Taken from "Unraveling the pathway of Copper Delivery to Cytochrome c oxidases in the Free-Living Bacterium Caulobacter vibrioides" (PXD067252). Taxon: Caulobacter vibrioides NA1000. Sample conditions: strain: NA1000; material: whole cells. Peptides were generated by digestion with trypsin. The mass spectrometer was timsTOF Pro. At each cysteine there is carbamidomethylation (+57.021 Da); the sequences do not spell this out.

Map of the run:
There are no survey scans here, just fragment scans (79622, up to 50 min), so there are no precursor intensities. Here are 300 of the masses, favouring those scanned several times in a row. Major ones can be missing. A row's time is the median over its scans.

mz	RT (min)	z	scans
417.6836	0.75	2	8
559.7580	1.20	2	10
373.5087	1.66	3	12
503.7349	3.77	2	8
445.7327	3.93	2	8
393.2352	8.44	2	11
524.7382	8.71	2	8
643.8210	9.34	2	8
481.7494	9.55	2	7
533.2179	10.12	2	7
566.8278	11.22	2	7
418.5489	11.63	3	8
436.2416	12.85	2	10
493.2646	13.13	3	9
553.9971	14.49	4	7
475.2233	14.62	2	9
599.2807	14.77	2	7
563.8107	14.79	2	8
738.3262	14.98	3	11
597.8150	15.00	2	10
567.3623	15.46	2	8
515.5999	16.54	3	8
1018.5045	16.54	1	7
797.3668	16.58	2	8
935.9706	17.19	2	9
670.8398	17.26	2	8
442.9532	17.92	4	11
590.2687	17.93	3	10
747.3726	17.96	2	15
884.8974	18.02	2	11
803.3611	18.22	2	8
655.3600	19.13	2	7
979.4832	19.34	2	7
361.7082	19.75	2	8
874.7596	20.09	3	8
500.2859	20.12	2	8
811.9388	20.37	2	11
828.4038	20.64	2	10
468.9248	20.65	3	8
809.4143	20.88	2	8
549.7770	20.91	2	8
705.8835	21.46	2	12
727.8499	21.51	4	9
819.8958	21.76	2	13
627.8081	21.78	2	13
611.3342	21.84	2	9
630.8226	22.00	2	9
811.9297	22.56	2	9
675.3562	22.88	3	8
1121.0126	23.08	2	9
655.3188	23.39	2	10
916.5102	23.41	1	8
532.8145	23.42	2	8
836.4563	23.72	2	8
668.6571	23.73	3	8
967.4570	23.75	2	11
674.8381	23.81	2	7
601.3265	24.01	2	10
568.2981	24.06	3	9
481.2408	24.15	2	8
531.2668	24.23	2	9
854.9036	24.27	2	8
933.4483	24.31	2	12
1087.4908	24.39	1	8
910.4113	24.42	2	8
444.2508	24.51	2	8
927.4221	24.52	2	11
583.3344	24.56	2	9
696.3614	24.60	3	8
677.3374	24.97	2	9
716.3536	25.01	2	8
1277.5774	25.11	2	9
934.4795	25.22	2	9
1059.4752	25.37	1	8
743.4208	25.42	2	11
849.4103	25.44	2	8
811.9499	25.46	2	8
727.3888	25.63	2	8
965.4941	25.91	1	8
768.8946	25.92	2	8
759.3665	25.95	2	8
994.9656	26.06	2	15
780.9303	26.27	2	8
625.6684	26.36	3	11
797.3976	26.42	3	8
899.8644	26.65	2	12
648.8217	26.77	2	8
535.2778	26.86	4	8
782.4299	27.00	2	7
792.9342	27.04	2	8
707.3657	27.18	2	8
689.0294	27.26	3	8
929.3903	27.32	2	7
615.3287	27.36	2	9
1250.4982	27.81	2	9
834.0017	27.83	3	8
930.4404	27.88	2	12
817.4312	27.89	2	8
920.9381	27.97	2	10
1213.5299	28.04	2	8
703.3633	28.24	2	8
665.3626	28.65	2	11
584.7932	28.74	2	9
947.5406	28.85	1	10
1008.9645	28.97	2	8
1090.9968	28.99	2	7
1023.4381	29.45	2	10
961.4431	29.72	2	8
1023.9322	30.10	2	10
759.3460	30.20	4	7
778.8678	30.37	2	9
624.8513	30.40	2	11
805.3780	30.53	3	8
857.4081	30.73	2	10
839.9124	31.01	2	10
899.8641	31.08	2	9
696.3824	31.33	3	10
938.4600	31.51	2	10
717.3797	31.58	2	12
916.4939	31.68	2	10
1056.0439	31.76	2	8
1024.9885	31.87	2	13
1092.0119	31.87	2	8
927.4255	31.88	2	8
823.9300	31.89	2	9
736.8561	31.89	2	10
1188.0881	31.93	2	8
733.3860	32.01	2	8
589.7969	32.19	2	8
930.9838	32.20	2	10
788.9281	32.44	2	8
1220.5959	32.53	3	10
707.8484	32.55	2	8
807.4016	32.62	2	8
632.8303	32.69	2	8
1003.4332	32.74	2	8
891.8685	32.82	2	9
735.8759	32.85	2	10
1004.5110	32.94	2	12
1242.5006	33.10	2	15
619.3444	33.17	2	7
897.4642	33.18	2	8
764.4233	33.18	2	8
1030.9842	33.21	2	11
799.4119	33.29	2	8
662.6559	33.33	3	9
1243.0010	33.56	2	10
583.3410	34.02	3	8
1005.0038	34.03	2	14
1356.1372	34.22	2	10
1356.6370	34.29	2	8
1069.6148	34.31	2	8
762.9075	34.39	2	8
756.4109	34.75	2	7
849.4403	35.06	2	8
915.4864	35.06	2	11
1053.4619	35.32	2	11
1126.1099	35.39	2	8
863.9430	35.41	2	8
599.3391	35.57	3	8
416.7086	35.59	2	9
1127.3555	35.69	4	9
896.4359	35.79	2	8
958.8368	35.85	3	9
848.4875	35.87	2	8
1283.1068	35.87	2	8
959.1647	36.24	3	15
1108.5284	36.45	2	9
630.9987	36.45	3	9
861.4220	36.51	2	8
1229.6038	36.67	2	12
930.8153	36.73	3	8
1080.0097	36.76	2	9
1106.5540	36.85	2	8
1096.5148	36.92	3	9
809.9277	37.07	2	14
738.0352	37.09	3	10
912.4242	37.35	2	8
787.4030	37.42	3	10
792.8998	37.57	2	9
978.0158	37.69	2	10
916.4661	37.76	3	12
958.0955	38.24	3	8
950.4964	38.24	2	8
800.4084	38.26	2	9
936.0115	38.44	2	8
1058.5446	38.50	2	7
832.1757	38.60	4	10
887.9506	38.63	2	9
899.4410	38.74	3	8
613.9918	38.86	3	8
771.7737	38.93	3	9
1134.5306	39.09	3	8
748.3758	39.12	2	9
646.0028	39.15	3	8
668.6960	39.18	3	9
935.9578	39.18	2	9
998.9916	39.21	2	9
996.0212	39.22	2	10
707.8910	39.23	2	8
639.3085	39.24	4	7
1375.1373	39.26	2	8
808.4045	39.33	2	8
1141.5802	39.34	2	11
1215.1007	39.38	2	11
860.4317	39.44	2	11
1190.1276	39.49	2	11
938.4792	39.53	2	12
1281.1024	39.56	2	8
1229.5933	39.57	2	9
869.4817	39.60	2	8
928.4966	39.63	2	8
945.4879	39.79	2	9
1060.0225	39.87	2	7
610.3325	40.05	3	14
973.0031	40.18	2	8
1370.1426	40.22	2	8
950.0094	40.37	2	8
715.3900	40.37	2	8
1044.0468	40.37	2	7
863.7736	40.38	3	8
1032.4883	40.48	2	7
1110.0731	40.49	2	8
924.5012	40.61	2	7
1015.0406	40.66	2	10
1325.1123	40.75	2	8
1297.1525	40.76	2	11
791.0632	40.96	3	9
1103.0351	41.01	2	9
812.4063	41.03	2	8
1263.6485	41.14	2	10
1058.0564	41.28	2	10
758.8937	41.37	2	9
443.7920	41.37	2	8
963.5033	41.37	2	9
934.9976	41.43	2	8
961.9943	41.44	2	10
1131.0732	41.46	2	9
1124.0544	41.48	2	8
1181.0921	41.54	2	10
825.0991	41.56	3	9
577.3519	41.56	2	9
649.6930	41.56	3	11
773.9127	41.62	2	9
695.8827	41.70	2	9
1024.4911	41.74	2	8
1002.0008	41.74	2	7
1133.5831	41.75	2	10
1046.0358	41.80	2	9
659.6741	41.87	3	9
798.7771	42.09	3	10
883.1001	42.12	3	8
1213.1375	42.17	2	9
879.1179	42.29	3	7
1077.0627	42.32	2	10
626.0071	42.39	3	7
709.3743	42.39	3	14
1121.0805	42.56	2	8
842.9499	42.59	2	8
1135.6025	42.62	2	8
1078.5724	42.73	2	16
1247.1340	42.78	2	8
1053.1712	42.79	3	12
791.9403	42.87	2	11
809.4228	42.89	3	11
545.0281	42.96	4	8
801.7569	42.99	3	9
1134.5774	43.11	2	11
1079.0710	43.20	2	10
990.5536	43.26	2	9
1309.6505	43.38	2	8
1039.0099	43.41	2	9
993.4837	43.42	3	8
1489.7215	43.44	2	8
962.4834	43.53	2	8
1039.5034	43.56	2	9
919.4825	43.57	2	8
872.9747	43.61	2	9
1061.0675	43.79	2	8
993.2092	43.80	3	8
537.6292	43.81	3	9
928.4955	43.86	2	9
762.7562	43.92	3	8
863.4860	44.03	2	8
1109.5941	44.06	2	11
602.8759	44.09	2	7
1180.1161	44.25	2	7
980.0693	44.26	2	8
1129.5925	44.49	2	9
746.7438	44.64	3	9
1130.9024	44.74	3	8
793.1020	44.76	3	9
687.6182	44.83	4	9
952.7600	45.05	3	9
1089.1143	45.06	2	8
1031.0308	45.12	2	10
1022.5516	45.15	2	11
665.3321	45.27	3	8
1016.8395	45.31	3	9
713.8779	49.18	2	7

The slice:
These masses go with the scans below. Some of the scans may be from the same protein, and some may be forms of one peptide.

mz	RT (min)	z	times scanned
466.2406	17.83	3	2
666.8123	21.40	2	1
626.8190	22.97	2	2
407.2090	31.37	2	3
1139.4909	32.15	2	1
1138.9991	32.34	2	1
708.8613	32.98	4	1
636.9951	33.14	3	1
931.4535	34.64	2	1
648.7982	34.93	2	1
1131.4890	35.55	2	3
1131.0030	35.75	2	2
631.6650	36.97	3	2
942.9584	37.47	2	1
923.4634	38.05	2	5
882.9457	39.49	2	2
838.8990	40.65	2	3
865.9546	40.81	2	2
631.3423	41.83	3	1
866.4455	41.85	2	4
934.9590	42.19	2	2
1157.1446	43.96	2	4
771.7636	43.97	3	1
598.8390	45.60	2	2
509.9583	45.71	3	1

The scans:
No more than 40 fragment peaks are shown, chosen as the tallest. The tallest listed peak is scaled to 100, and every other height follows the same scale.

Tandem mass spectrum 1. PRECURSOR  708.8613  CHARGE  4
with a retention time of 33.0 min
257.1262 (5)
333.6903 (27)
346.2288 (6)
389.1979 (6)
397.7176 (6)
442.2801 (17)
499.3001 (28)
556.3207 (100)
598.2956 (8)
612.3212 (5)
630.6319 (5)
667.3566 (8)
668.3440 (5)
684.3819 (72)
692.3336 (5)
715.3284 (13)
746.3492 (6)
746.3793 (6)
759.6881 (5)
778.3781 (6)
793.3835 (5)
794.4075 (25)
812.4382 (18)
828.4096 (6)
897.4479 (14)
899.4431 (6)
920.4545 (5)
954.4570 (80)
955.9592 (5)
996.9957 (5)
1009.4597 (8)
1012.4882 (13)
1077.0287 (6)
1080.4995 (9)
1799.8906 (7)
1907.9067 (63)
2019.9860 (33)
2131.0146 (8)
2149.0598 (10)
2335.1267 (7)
Ranked matches: {"YTSRPSTTDALGKLDADDLQQGGPAVR": "90%"}
From: Autotransporter protein (CCNA_00290, A0A0H3C5K7)
Assigned peaks:
- 556.3207: y6
- 954.4570: b18 2+
- 684.3819: y7
- 1907.9067: b18
- 499.3001: y5
- 812.4382: y8
- 442.2801: y4
- 2149.0598: b20
- 1080.4995: b10
- 2131.0146: b20-H2O
- 1009.4597: b9
- 667.3566: y7-NH3
- 598.2956: b17 3+
- 257.1262: int. QQ
- 793.3835: b7
- 692.3336: b6

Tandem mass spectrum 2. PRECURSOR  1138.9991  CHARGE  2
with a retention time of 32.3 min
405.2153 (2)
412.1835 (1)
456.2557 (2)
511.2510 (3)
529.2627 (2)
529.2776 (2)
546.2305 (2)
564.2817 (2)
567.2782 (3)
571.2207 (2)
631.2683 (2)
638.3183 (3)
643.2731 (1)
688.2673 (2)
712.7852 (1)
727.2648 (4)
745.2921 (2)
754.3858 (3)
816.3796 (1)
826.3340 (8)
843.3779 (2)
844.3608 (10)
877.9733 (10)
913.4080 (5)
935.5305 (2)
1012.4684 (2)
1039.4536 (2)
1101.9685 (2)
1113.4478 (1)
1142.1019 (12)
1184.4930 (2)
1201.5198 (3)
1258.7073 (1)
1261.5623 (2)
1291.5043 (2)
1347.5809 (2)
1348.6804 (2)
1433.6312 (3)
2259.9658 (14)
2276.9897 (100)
Ranked matches: {"NSADWNGVTANAYAGM(+15.99)AYEQK": "90%"}
From: Autotransporter protein (CCNA_00290, A0A0H3C5K7)
Assigned peaks:
- 2276.9897: p
- 844.3608: b8
- 826.3340: b8-H2O
- 913.4080: y8
- 638.3183: y5
- 1201.5198: b12
- 567.2782: y4
- 1433.6312: y13
- 745.2921: b7
- 843.3779: y16-H2O 2+
- 1184.4930: b12-NH3
- 1261.5623: y11
- 631.2683: y11 2+
- 688.2673: b6
- 1347.5809: b13-NH3
- 1012.4684: y9-CH4SO
- 1113.4478: b11-NH3

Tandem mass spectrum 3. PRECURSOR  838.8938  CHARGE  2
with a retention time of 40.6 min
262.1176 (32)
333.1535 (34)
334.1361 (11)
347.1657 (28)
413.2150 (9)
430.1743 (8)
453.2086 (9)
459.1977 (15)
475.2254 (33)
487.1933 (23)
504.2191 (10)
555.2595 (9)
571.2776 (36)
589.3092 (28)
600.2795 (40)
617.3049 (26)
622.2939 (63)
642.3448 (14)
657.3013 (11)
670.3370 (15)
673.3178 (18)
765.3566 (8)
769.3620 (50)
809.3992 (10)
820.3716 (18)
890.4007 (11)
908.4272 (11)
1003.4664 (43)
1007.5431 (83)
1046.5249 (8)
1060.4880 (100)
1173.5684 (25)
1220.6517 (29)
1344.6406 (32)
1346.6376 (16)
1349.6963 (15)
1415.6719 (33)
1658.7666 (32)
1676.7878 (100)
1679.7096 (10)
Ranked matches: {"FNAGGGLGYAFFQGDR": "99%"}
From: Autotransporter protein (CCNA_00290, A0A0H3C5K7)
Assigned peaks:
- 1060.4880: y9
- 1676.7878: p
- 622.2939: y5
- 769.3620: y6
- 1003.4664: y8
- 600.2795: b7-NH3
- 333.1535: b3
- 475.2254: y4
- 1415.6719: y14
- 262.1176: b2
- 1344.6406: y13
- 347.1657: y3
- 589.3092: a7
- 617.3049: b7
- 1173.5684: y10
- 487.1933: b6-NH3
- 820.3716: b9-NH3
- 657.3013: b8-NH3
- 908.4272: b10
- 504.2191: b6
- 765.3566: y15 2+
- 430.1743: b5-NH3
Further peaks fit a co-eluting peptide: DLVEGGVPAYLETVSK, charge 2, m/z 838.94; its peaks: b7 670.3370, y9 1007.5431, y12 1220.6517, y13 1349.6963

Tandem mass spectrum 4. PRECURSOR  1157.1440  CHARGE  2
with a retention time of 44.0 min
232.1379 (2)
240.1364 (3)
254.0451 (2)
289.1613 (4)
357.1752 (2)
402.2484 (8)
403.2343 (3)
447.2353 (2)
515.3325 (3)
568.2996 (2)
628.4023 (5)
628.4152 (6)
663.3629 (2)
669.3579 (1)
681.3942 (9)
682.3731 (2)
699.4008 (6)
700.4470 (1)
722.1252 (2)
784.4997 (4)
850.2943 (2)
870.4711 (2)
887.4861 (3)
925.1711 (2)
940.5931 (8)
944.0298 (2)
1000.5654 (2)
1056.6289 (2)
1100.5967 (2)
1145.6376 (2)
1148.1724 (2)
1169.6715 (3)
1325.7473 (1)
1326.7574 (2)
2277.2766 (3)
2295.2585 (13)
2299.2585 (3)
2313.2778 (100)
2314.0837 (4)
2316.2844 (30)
Ranked matches: {"VTNLGTLSTTGVNDGVGVLIIGGR": "90%"}
From: Autotransporter protein (CCNA_00290, A0A0H3C5K7) (or a close relative)
Assigned peaks:
- 2313.2778: p
- 681.3942: b7-H2O
- 402.2484: y4
- 940.5931: y10
- 628.4152: y6
- 699.4008: b7
- 289.1613: y3
- 784.4997: y8
- 515.3325: y5
- 1169.6715: y12
- 887.4861: b9
- 682.3731: b7-NH3
- 870.4711: b9-NH3
- 232.1379: y2
- 1326.7574: y14 isotope
- 568.2996: b6-H2O
- 1325.7473: y14

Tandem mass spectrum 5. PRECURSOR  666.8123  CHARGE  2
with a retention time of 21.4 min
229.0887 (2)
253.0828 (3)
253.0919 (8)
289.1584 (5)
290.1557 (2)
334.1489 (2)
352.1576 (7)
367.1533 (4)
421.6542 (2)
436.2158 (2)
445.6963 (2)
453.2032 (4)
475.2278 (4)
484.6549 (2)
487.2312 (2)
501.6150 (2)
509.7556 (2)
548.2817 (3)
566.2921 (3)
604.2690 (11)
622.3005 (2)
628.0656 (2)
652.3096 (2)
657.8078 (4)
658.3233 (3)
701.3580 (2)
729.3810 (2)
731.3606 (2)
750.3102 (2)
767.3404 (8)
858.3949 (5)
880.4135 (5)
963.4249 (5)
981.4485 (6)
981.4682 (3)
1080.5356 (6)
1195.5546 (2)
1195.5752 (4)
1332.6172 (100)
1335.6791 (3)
Ranked matches: {"HDVTLYEADNR": "99%"}
From: FAD dependent oxidoreductase (CCNA_02683, A0A0H3CB78)
Assigned peaks:
- 1332.6172: p
- 604.2690: y5
- 253.0919: b2
- 767.3404: y6
- 352.1576: b3
- 1080.5356: y9
- 858.3949: b7
- 289.1584: y2
- 880.4135: y7
- 453.2032: b4
- 475.2278: y4
- 657.8078: p-H2O 2+
- 981.4682: y8
- 566.2921: b5
- 548.2817: b5-H2O
- 750.3102: y6-NH3
- 334.1489: b3-H2O
- 1195.5546: y10

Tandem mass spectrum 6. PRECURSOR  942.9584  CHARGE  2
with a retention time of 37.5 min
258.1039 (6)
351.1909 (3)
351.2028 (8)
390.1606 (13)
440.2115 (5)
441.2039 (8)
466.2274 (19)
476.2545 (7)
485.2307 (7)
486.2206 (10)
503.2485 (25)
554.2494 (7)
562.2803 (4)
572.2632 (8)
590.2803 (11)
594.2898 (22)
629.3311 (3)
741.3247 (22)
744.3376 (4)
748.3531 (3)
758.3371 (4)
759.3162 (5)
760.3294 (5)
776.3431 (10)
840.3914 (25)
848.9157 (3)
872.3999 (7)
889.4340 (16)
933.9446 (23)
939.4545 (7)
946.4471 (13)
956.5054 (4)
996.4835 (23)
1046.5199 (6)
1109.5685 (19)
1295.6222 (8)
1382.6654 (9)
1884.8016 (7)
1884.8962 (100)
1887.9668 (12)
Ranked matches: {"TSSNLSGELGVVM(+15.99)GADFGK": "99%"}
From: Autotransporter protein (CCNA_00290, A0A0H3C5K7)
Assigned peaks:
- 1884.8962: p
- 840.3914: y8
- 503.2485: b5
- 933.9446: p-H2O 2+
- 996.4835: y10
- 594.2898: y6
- 741.3247: y7
- 466.2274: y4
- 1109.5685: y11
- 889.4340: b9
- 390.1606: b4
- 946.4471: b10
- 590.2803: b6
- 486.2206: b5-NH3
- 776.3431: b8
- 1382.6654: y14
- 351.2028: y3
- 572.2632: b6-H2O
- 1295.6222: y13
- 872.3999: b9-NH3
- 485.2307: b5-H2O
- 939.4545: y9
- 759.3162: b8-NH3
- 758.3371: b8-H2O
- 562.2803: a6
- 748.3531: a8
- 848.9157: y17 2+

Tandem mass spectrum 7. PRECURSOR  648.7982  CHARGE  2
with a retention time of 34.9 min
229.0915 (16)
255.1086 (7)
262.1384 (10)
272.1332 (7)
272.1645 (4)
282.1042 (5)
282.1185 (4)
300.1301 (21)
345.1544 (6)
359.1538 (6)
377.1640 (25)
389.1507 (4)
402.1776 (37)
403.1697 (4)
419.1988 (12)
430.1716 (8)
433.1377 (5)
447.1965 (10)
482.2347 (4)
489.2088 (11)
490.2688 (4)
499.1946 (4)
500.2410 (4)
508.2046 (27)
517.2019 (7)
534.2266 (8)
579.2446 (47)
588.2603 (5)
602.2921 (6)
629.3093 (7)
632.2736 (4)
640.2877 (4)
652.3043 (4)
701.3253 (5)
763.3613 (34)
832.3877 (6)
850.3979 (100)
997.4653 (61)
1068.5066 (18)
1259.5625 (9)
Ranked matches: {"GGNAFSLAAMDDK": "99%"}
From: Autotransporter protein (CCNA_00290, A0A0H3C5K7)
Assigned peaks:
- 850.3979: y8
- 997.4653: y9
- 579.2446: y5
- 763.3613: y7
- 508.2046: y4
- 377.1640: y3
- 300.1301: b4
- 1068.5066: y10
- 229.0915: b3
- 419.1988: a5
- 262.1384: y2
- 447.1965: b5
- 430.1716: b5-NH3
- 534.2266: b6
- 272.1332: a4
- 629.3093: b7-H2O
- 517.2019: b6-NH3
- 359.1538: y3-H2O
- 832.3877: y8-H2O
- 701.3253: b8-NH3
- 433.1377: int. AMDD
- 632.2736: y6-H2O
- 640.2877: p-NH3 2+
- 282.1185: b4-H2O

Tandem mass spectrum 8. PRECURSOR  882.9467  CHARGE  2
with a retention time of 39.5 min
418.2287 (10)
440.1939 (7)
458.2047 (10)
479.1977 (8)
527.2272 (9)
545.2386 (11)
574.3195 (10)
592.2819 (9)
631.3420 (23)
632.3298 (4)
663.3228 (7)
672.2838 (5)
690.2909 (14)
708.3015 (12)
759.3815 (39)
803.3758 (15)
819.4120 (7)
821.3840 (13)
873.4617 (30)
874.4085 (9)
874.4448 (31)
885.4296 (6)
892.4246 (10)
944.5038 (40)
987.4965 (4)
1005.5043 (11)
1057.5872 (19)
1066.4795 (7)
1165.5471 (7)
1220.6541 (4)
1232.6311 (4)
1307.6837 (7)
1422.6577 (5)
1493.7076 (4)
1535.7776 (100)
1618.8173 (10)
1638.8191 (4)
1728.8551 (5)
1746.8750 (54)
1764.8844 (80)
Ranked matches: {"AGTPMSYLALEGGVEAAK": "99%"}
From: Autotransporter protein (CCNA_00290, A0A0H3C5K7)
Assigned peaks:
- 1535.7776: y15
- 1764.8844: p
- 944.5038: y10
- 759.3815: y15-H2O 2+
- 873.4617: y9
- 631.3420: y7
- 1057.5872: y11
- 803.3758: b8-H2O
- 690.2909: b7-H2O
- 821.3840: b8
- 708.3015: b7
- 545.2386: b6
- 1005.5043: b10
- 458.2047: b5
- 574.3195: y6
- 892.4246: b9
- 418.2287: y4
- 1618.8173: y16-H2O
- 592.2819: int. PMSYL
- 527.2272: b6-H2O
- 874.4085: b9-H2O
- 479.1977: int. PMSY
- 440.1939: b5-H2O
- 1307.6837: y13
- 987.4965: b10-H2O
- 1220.6541: y12

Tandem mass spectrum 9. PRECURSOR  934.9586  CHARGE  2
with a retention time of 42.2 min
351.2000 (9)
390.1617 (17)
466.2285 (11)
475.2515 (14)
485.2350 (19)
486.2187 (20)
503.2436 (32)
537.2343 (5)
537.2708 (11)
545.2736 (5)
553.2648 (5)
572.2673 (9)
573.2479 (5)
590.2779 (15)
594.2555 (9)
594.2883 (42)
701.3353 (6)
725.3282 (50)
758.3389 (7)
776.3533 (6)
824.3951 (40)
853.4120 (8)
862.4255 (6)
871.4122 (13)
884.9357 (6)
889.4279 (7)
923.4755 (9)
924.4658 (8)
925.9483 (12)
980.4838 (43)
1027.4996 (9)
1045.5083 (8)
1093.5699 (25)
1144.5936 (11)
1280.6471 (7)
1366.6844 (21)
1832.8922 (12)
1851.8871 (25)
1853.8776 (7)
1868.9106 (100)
Relative to scan 6, the neutral mass is about 16.00 Da lighter. Shared peaks include scan 6's b4, b5, b6, b8, b9, y3, y4 and y6. Shifted by that mass: that scan's y7 to 725.3282, y8 to 824.3951, y9 to 923.4755, y10 to 980.4838, y11 to 1093.5699.
Ranked matches: {"TSSNLSGELGVVMGADFGK": "99%"}
From: Autotransporter protein (CCNA_00290, A0A0H3C5K7)
Assigned peaks:
- 1868.9106: p
- 725.3282: y7
- 980.4838: y10
- 594.2883: y6
- 824.3951: y8
- 503.2436: b5
- 1093.5699: y11
- 1366.6844: y14
- 486.2187: b5-NH3
- 485.2350: b5-H2O
- 390.1617: b4
- 590.2779: b6
- 475.2515: a5
- 871.4122: b9-H2O
- 925.9483: p-H2O 2+
- 466.2285: y4
- 537.2708: y5
- 1144.5936: b12
- 923.4755: y9
- 1027.4996: b11-H2O
- 572.2673: b6-H2O
- 351.2000: y3
- 1045.5083: b11
- 758.3389: b8-H2O
- 889.4279: b9
- 776.3533: b8
- 573.2479: b6-NH3

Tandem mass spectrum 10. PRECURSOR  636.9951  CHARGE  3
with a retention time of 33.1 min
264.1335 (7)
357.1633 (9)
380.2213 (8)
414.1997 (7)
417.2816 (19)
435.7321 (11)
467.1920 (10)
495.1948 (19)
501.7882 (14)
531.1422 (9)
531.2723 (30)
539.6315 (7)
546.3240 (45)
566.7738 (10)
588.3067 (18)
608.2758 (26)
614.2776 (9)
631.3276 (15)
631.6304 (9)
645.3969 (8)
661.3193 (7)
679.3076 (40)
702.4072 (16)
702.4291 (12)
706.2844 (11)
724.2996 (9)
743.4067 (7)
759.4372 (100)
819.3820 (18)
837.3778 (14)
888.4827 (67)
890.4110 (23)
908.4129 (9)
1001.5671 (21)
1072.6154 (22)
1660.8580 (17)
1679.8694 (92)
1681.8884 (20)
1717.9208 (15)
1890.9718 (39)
Ranked matches: {"AGTPM(+15.99)SYLALEGGVEAAKK": "99%"}
From: Autotransporter protein (CCNA_00290, A0A0H3C5K7)
Assigned peaks:
- 759.4372: y8
- 1679.8694: y16
- 888.4827: y9
- 546.3240: y5
- 608.2758: int. PM(+15.99)SYL
- 890.4110: b9-H2O
- 1072.6154: y11
- 1001.5671: y10
- 417.2816: y4
- 495.1948: int. PM(+15.99)SY
- 819.3820: b8-H2O
- 702.4072: y7
- 631.3276: p-NH3 3+
- 837.3778: b8
- 706.2844: b7-H2O
- 435.7321: y9-H2O 2+
- 724.2996: b7
- 908.4129: b9
- 380.2213: y8 2+
- 645.3969: y6

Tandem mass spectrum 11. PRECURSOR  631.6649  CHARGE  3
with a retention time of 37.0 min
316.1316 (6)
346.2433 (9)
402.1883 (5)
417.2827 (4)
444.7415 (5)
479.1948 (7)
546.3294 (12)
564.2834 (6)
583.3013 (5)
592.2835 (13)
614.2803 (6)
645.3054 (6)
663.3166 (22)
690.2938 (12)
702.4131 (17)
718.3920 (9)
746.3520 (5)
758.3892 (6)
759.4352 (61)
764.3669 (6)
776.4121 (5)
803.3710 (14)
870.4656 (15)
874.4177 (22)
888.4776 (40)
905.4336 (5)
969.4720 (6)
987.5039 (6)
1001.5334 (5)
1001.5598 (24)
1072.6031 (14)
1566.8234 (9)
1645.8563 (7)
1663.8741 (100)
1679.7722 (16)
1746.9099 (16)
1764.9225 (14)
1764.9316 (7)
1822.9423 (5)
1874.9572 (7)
Compared with scan 10, this peptide measures about 15.99 Da lighter. Recurring here: that scan's y4, y5, y7, y8, y9, y10 and y11. Moved by the same mass: that scan's y16 to 1663.8741.
Ranked matches: {"AGTPMSYLALEGGVEAAKK": "99%"}
From: Autotransporter protein (CCNA_00290, A0A0H3C5K7)
Assigned peaks:
- 1663.8741: y16
- 759.4352: y8
- 888.4776: y9
- 1001.5598: y10
- 663.3166: int. PMSYLA
- 874.4177: b9-H2O
- 702.4131: y7
- 1746.9099: y17-H2O
- 870.4656: y9-H2O
- 1764.9225: y17
- 803.3710: b8-H2O
- 1072.6031: y11
- 592.2835: int. PMSYL
- 546.3294: y5
- 690.2938: b7-H2O
- 346.2433: y3
- 718.3920: y14 2+
- 1566.8234: y15
- 1645.8563: y16-H2O
- 479.1948: int. PMSY
- 316.1316: int. PMS
- 987.5039: b10-H2O
- 444.7415: y9 2+
- 417.2827: y4

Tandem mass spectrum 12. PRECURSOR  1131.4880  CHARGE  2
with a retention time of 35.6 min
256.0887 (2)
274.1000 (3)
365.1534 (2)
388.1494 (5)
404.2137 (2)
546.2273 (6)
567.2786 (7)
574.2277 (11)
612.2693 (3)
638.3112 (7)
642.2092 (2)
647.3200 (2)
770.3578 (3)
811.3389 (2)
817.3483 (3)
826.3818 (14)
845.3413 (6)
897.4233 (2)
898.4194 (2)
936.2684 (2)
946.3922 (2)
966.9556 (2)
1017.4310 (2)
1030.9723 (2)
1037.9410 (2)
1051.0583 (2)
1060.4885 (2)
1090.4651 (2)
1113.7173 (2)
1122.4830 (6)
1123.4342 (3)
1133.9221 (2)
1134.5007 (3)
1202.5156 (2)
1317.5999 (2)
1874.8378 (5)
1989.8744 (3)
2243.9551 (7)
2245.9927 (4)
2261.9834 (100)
Ranked matches: {"NSADWN(+0.98)GVTANAYAGMAYEQK": "95%"}
From: Autotransporter protein (CCNA_00290, A0A0H3C5K7)
Assigned peaks:
- 2261.9834: p
- 826.3818: y7
- 574.2277: b5
- 638.3112: y5
- 567.2786: y4
- 1122.4830: p-H2O 2+
- 845.3413: b8
- 388.1494: b4
- 1874.8378: y17
- 1989.8744: y18
- 817.3483: a8
- 1202.5156: b12
- 256.0887: b3-NH3
- 1030.9723: y19 2+
- 1060.4885: y9
- 946.3922: b9
- 1017.4310: b10
- 897.4233: y8
- 404.2137: y3

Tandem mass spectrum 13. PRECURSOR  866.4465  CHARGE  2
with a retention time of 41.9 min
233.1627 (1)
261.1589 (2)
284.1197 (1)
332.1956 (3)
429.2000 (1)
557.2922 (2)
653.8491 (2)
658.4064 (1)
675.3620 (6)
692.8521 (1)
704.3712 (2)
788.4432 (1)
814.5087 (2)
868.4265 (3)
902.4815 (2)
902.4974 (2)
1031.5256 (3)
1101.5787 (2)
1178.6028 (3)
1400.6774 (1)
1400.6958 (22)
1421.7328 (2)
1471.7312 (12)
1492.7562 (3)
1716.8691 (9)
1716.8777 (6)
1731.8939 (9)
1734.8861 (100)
Ranked matches: {"FIAPDSN(+0.98)GDGVADLVLK": "80%", "something else": "20%"}
From: Autotransporter protein (CCNA_00290, A0A0H3C5K7), if the peptide is right
Assigned peaks:
- 1400.6958: y14
- 1471.7312: y15
- 332.1956: b3
- 261.1589: b2
- 1101.5787: y11
- 814.5087: y8
- 233.1627: a2
- 658.4064: y6

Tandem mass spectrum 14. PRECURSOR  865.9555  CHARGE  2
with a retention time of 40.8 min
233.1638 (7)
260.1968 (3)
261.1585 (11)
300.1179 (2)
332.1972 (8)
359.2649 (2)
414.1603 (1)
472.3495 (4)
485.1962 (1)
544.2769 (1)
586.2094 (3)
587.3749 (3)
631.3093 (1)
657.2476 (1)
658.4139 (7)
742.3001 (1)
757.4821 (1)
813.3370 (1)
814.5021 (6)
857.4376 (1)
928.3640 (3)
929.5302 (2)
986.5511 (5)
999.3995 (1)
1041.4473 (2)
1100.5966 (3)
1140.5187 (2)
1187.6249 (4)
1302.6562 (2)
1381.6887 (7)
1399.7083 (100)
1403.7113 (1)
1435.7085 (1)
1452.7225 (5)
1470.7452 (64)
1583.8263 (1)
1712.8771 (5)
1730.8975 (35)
Ranked matches: {"FIAPDSNGDGVADLVLK": "99%"}
From: Autotransporter protein (CCNA_00290, A0A0H3C5K7)
Assigned peaks:
- 1399.7083: y14
- 1470.7452: y15
- 1730.8975: p
- 261.1585: b2
- 332.1972: b3
- 1381.6887: y14-H2O
- 658.4139: y6
- 233.1638: a2
- 814.5021: y8
- 986.5511: y10
- 1452.7225: y15-H2O
- 1187.6249: y12
- 472.3495: y4
- 586.2094: int. PDSNGD
- 260.1968: y2
- 587.3749: y5
- 1100.5966: y11
- 929.5302: y9
- 359.2649: y3
- 300.1179: int. PDS
- 1302.6562: y13
- 757.4821: y7
- 414.1603: int. PDSN
- 544.2769: b5
- 857.4376: p-NH3 2+
- 1583.8263: y16
- 631.3093: b6

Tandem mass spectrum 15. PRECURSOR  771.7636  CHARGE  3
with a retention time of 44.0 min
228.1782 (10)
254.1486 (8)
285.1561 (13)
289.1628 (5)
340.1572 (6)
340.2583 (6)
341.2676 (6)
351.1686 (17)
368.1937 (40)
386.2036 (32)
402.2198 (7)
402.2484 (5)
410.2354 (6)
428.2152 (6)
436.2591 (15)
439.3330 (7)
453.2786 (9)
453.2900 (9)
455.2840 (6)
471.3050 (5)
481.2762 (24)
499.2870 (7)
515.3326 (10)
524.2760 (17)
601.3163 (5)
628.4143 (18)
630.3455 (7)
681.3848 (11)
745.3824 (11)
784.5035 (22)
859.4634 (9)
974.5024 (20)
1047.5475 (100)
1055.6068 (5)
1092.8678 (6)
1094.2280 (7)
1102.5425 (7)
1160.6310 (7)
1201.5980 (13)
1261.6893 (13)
The same neutral mass as scan 4, at another charge and at about the same time. Shared peaks include that scan's y3, y4, y5, y6 and y8.
Ranked matches: {"VTNLGTLSTTGVNDGVGVLIIGGR": "90%"}
From: Autotransporter protein (CCNA_00290, A0A0H3C5K7) (or a close relative)
Assigned peaks:
- 784.5035: y8
- 628.4143: y6
- 681.3848: b7-H2O
- 515.3326: y5
- 410.2354: b4-H2O
- 289.1628: y3
- 1055.6068: y11
- 402.2484: y4

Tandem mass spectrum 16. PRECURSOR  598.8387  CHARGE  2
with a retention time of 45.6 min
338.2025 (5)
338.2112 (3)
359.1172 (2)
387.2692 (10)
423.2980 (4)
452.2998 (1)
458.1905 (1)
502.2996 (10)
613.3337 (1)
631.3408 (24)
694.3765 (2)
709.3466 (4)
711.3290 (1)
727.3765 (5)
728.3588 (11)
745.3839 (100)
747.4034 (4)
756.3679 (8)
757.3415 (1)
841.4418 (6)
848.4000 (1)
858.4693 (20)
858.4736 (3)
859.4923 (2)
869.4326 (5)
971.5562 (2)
Ranked matches: unknown

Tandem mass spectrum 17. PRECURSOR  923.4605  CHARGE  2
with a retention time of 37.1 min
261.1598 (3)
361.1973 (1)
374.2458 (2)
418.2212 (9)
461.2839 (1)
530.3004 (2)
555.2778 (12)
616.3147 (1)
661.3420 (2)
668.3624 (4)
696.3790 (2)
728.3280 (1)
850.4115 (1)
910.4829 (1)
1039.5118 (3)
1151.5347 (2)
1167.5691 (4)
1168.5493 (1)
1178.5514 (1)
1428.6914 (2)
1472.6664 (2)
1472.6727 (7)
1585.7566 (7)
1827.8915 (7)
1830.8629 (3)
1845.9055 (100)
Ranked matches: {"FLISSMQENQLHGWR": "99%"}
From: Vegetatible incompatibility protein HET-E-1 (CCNA_00326, A0A0H3C517)
Assigned peaks:
- 1845.9055: p
- 555.2778: y4
- 418.2212: y3
- 1585.7566: y13
- 1472.6727: y12
- 668.3624: y5
- 1167.5691: y9
- 1039.5118: y8
- 261.1598: b2
- 374.2458: b3
- 661.3420: b6-H2O
- 1428.6914: b12
- 530.3004: b5-H2O
- 361.1973: y2
- 728.3280: y12-NH3 2+
- 1178.5514: b10

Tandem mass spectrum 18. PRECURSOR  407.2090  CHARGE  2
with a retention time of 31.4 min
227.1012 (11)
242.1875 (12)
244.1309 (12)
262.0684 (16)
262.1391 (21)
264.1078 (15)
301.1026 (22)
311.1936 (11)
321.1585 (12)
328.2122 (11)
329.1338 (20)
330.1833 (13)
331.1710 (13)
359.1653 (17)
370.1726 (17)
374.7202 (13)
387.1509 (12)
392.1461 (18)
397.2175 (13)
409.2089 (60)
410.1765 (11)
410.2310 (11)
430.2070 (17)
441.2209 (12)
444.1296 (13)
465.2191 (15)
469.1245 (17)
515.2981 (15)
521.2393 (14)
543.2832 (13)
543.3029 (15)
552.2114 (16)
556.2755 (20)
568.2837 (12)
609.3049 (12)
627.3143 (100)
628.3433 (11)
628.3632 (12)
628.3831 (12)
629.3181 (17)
Ranked matches: {"SVAFFDK": "99%"}
From: Vegetatible incompatibility protein HET-E-1 (CCNA_00326, A0A0H3C517)
Assigned peaks:
- 627.3143: y5
- 409.2089: y3
- 262.1391: y2
- 556.2755: y4
- 609.3049: y5-H2O
- 244.1309: y2-H2O

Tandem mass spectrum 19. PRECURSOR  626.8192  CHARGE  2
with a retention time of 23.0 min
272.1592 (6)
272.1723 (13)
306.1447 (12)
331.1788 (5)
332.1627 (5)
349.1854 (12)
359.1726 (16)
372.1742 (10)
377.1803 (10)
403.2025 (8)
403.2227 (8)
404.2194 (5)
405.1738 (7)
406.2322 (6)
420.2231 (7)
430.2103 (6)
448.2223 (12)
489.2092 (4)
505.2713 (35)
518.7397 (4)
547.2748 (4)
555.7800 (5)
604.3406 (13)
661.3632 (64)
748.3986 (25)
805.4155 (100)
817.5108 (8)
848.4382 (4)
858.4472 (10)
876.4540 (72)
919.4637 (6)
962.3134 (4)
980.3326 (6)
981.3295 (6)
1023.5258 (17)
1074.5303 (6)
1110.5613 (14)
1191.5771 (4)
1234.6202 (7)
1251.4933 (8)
Ranked matches: {"AASFAGSGVTASAR": "99%"}
From: Autotransporter protein (CCNA_00290, A0A0H3C5K7)
Assigned peaks:
- 805.4155: y9
- 876.4540: y10
- 661.3632: y7
- 505.2713: y5
- 748.3986: y8
- 1023.5258: y11
- 359.1726: b4-H2O
- 1110.5613: y12
- 604.3406: y6
- 306.1447: int. ASF
- 448.2223: b5
- 349.1854: a4
- 858.4472: y10-H2O
- 377.1803: b4
- 420.2231: a5
- 430.2103: b5-H2O
- 272.1592: int. VTA
- 331.1788: y7 2+
- 404.2194: y4
- 555.7800: y12 2+
- 547.2748: y12-NH3 2+

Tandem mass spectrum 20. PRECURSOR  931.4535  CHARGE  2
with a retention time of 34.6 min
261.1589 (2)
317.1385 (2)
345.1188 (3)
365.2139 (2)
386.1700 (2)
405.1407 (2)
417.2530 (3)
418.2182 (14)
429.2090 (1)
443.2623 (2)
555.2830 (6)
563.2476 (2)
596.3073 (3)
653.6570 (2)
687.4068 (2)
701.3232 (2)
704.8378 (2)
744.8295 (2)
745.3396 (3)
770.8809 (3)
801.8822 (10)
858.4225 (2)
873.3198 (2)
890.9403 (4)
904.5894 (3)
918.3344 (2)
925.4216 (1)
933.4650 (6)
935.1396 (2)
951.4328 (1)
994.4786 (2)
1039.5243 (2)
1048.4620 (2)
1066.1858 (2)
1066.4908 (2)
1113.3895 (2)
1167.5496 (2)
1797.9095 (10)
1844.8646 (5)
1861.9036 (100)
Compared with scan 17, the neutral mass is about 15.99 Da heavier. Recurring here: that scan's b2, y3, y4, y8 and y9.
Ranked matches: {"FLISSM(+15.99)QENQLHGWR": "99%"}
From: Vegetatible incompatibility protein HET-E-1 (CCNA_00326, A0A0H3C517)
Assigned peaks:
- 1861.9036: p
- 418.2182: y3
- 555.2830: y4
- 261.1589: b2
- 701.3232: y11 2+
- 744.8295: y12 2+
- 1039.5243: y8
- 1167.5496: y9
- 443.2623: b4-H2O
- 1048.4620: b9-H2O
- 1066.4908: b9

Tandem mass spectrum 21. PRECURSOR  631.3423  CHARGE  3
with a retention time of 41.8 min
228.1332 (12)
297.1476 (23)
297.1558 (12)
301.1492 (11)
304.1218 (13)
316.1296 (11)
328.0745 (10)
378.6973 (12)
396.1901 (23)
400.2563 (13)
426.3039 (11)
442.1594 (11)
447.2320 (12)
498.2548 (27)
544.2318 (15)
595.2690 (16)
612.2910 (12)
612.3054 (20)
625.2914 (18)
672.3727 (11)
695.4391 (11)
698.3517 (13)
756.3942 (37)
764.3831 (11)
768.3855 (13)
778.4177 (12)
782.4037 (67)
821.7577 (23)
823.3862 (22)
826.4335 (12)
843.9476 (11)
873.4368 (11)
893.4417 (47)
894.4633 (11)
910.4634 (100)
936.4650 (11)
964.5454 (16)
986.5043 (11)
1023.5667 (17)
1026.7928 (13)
Ranked matches: {"IGGDVSGGLLLQGLNYSTK": "80%", "IAGDVSGGVLLQGLNYSTK": "10%"}
The fragments do not clearly separate these candidates.
From: Autotransporter protein (CCNA_00290, A0A0H3C5K7), if the peptide is right
Assigned peaks, assuming the first:
- 910.4634: y8
- 782.4037: y7
- 893.4417: y8-NH3
- 756.3942: b9
- 498.2548: y4
- 612.3054: y5
- 625.2914: b8-H2O
- 1023.5667: y9
- 595.2690: y5-NH3
- 964.5454: b11-H2O
- 228.1332: b3
- 301.1492: int. VSGG
- 764.3831: y7-H2O

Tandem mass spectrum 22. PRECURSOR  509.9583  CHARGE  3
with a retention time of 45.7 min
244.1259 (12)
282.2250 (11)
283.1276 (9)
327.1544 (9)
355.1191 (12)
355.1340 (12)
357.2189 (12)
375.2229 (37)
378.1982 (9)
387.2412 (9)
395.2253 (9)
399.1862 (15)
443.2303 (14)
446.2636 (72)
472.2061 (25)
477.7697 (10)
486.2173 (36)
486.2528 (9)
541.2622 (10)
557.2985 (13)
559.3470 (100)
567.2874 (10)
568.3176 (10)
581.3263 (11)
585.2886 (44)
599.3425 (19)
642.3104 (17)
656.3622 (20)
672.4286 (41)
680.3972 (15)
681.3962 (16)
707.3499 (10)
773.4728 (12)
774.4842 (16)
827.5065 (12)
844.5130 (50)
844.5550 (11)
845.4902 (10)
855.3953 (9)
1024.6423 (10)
Ranked matches: {"IEGGEVVATLIAEVK": "99%"}
From: Vegetatible incompatibility protein HET-E-1 (CCNA_00326, A0A0H3C517)
Assigned peaks:
- 559.3470: y5
- 446.2636: y4
- 844.5130: y8
- 585.2886: b6
- 672.4286: y6
- 375.2229: y3
- 486.2173: b5
- 357.2189: y3-H2O
- 773.4728: y7
- 1024.6423: y10-H2O
- 387.2412: y7 2+

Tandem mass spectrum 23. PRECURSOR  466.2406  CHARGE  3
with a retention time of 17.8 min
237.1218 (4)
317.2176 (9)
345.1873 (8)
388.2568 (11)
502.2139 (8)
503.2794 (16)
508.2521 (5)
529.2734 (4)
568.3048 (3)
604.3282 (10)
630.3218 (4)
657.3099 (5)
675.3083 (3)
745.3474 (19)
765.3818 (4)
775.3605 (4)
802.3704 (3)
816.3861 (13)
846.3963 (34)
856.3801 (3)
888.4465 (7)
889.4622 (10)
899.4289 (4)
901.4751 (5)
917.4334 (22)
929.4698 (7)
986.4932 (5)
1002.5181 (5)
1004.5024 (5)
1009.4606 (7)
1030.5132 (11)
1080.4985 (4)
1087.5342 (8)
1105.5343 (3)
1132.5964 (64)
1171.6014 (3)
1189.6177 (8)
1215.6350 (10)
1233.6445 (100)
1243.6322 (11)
Ranked matches: {"YTSRPSTTDALGK": "99%"}
From: Autotransporter protein (CCNA_00290, A0A0H3C5K7)
Assigned peaks:
- 1233.6445: y12
- 1132.5964: y11
- 503.2794: y5
- 388.2568: y4
- 1215.6350: y12-H2O
- 604.3282: y6
- 889.4622: y9
- 317.2176: y3
- 502.2139: int. PSTTD
- 345.1873: int. TSR
- 1009.4606: b9
- 508.2521: b4
- 237.1218: a2
- 1080.4985: b10
- 675.3083: b6-NH3

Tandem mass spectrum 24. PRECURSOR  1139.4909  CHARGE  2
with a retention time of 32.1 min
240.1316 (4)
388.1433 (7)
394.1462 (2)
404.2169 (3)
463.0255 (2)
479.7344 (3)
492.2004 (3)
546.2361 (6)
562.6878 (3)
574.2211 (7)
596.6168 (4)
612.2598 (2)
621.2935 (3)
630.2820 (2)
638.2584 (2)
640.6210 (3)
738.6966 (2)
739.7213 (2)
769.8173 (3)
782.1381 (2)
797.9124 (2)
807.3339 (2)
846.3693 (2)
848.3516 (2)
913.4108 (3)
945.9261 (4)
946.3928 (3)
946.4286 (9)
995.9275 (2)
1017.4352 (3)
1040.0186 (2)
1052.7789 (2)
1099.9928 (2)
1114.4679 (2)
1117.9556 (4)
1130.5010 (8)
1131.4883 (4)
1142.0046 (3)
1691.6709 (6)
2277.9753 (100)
Relative to scan 12, this peptide measures about 16.01 Da heavier. Recurring here: that scan's b4, b5, b9, b10 and y3. Moved by the same mass: that scan's y8 to 913.4108.
Ranked matches: {"NSADWN(+0.98)GVTANAYAGM(+15.99)AYEQK": "80%", "something else": "20%"}
From: Autotransporter protein (CCNA_00290, A0A0H3C5K7), if the peptide is right
Assigned peaks:
- 2277.9753: p
- 1130.5010: p-H2O 2+
- 574.2211: b5
- 388.1433: b4
- 546.2361: a5
- 1131.4883: b11
- 945.9261: y17 2+
- 913.4108: y8
- 404.2169: y3
- 621.2935: y5-NH3
- 946.3928: b9
- 1017.4352: b10

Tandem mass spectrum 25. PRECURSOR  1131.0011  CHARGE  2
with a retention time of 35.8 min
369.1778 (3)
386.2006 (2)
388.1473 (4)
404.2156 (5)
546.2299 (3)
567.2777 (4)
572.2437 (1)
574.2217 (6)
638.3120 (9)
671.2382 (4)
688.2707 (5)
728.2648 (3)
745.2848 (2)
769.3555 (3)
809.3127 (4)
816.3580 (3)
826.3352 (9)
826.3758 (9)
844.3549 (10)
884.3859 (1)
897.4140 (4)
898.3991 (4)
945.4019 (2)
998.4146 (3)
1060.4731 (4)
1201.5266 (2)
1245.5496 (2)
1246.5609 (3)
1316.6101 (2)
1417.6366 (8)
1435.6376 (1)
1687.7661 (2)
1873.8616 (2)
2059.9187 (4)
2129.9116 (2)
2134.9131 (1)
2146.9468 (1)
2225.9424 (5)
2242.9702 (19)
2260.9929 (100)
Compared with scan 12, the neutral mass is about 0.97 Da lighter. Shared peaks include scan 12's b4, b5, y3, y4, y5, y7, y8 and y9. Shifted by that mass: that scan's b8 to 844.3549, b9 to 945.4019, b12 to 1201.5266, y17 to 1873.8616.
Ranked matches: {"NSADWNGVTANAYAGMAYEQK": "99%"}
From: Autotransporter protein (CCNA_00290, A0A0H3C5K7)
Assigned peaks:
- 2260.9929: p
- 844.3549: b8
- 826.3758: y7
- 638.3120: y5
- 826.3352: b8-H2O
- 1417.6366: y13
- 574.2217: b5
- 404.2156: y3
- 688.2707: b6
- 388.1473: b4
- 1060.4731: y9
- 567.2777: y4
- 897.4140: y8
- 671.2382: b6-NH3
- 2059.9187: y19
- 998.4146: b10-H2O
- 546.2299: a5
- 816.3580: a8
- 1246.5609: y11 isotope
- 728.2648: b7-NH3
- 769.3555: y6
- 1245.5496: y11
- 1201.5266: b12
- 1873.8616: y17
- 2129.9116: y20-NH3
- 745.2848: b7
- 1316.6101: y12
- 945.4019: b9
- 386.2006: y3-H2O
- 1687.7661: y16
- 2146.9468: y20
- 1435.6376: b14

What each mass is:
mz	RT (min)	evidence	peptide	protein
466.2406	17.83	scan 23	YTSRPSTTDALGK	Autotransporter protein (A0A0H3C5K7)
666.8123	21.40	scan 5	HDVTLYEADNR	FAD dependent oxidoreductase (A0A0H3CB78)
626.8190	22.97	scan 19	AASFAGSGVTASAR	Autotransporter protein (A0A0H3C5K7)
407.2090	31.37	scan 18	SVAFFDK	Vegetatible incompatibility protein HET-E-1 (A0A0H3C517)
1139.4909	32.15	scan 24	NSADWN(+0.98)GVTANAYAGM(+15.99)AYEQK (uncertain)	Autotransporter protein (A0A0H3C5K7), if the peptide is right
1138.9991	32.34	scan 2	NSADWNGVTANAYAGM(+15.99)AYEQK	Autotransporter protein (A0A0H3C5K7)
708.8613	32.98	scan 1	YTSRPSTTDALGKLDADDLQQGGPAVR	Autotransporter protein (A0A0H3C5K7)
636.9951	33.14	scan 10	AGTPM(+15.99)SYLALEGGVEAAKK	Autotransporter protein (A0A0H3C5K7)
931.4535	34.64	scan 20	FLISSM(+15.99)QENQLHGWR	Vegetatible incompatibility protein HET-E-1 (A0A0H3C517)
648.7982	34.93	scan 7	GGNAFSLAAMDDK	Autotransporter protein (A0A0H3C5K7)
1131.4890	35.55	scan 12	NSADWN(+0.98)GVTANAYAGMAYEQK	Autotransporter protein (A0A0H3C5K7)
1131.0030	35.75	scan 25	NSADWNGVTANAYAGMAYEQK	Autotransporter protein (A0A0H3C5K7)
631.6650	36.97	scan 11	AGTPMSYLALEGGVEAAKK	Autotransporter protein (A0A0H3C5K7)
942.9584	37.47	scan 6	TSSNLSGELGVVM(+15.99)GADFGK	Autotransporter protein (A0A0H3C5K7)
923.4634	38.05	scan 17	FLISSMQENQLHGWR	Vegetatible incompatibility protein HET-E-1 (A0A0H3C517)
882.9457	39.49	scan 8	AGTPMSYLALEGGVEAAK	Autotransporter protein (A0A0H3C5K7)
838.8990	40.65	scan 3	FNAGGGLGYAFFQGDR	Autotransporter protein (A0A0H3C5K7)
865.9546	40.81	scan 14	FIAPDSNGDGVADLVLK	Autotransporter protein (A0A0H3C5K7)
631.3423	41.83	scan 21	IGGDVSGGLLLQGLNYSTK (uncertain)	Autotransporter protein (A0A0H3C5K7), if the peptide is right
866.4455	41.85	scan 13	FIAPDSN(+0.98)GDGVADLVLK (uncertain)	Autotransporter protein (A0A0H3C5K7), if the peptide is right
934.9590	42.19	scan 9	TSSNLSGELGVVMGADFGK	Autotransporter protein (A0A0H3C5K7)
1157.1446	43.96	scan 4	VTNLGTLSTTGVNDGVGVLIIGGR	Autotransporter protein (A0A0H3C5K7) (or a close relative)
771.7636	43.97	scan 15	VTNLGTLSTTGVNDGVGVLIIGGR	Autotransporter protein (A0A0H3C5K7) (or a close relative)
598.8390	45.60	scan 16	unknown	-
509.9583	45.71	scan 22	IEGGEVVATLIAEVK	Vegetatible incompatibility protein HET-E-1 (A0A0H3C517)

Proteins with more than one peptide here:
- Scans 1, 2, 3, 4, 6, 7, 8, 9, 10, 11, 12, 14, 15, 19, 23 and 25: 11 peptides of Autotransporter protein (CCNA_00290, A0A0H3C5K7). These scans cover residues 78-101, 246-272, 420-433, 889-904, 906-943, 982-1000, 1029-1041 and 1053-1071 of its 1085 residues. 1 of the peptides could also come from a close relative. Scans 13, 21 and 24 may belong here too.
- Scans 17, 18, 20 and 22: 3 peptides of Vegetatible incompatibility protein HET-E-1 (CCNA_00326, A0A0H3C517). These scans cover residues 77-91, 187-201 and 219-225 of its 343 residues.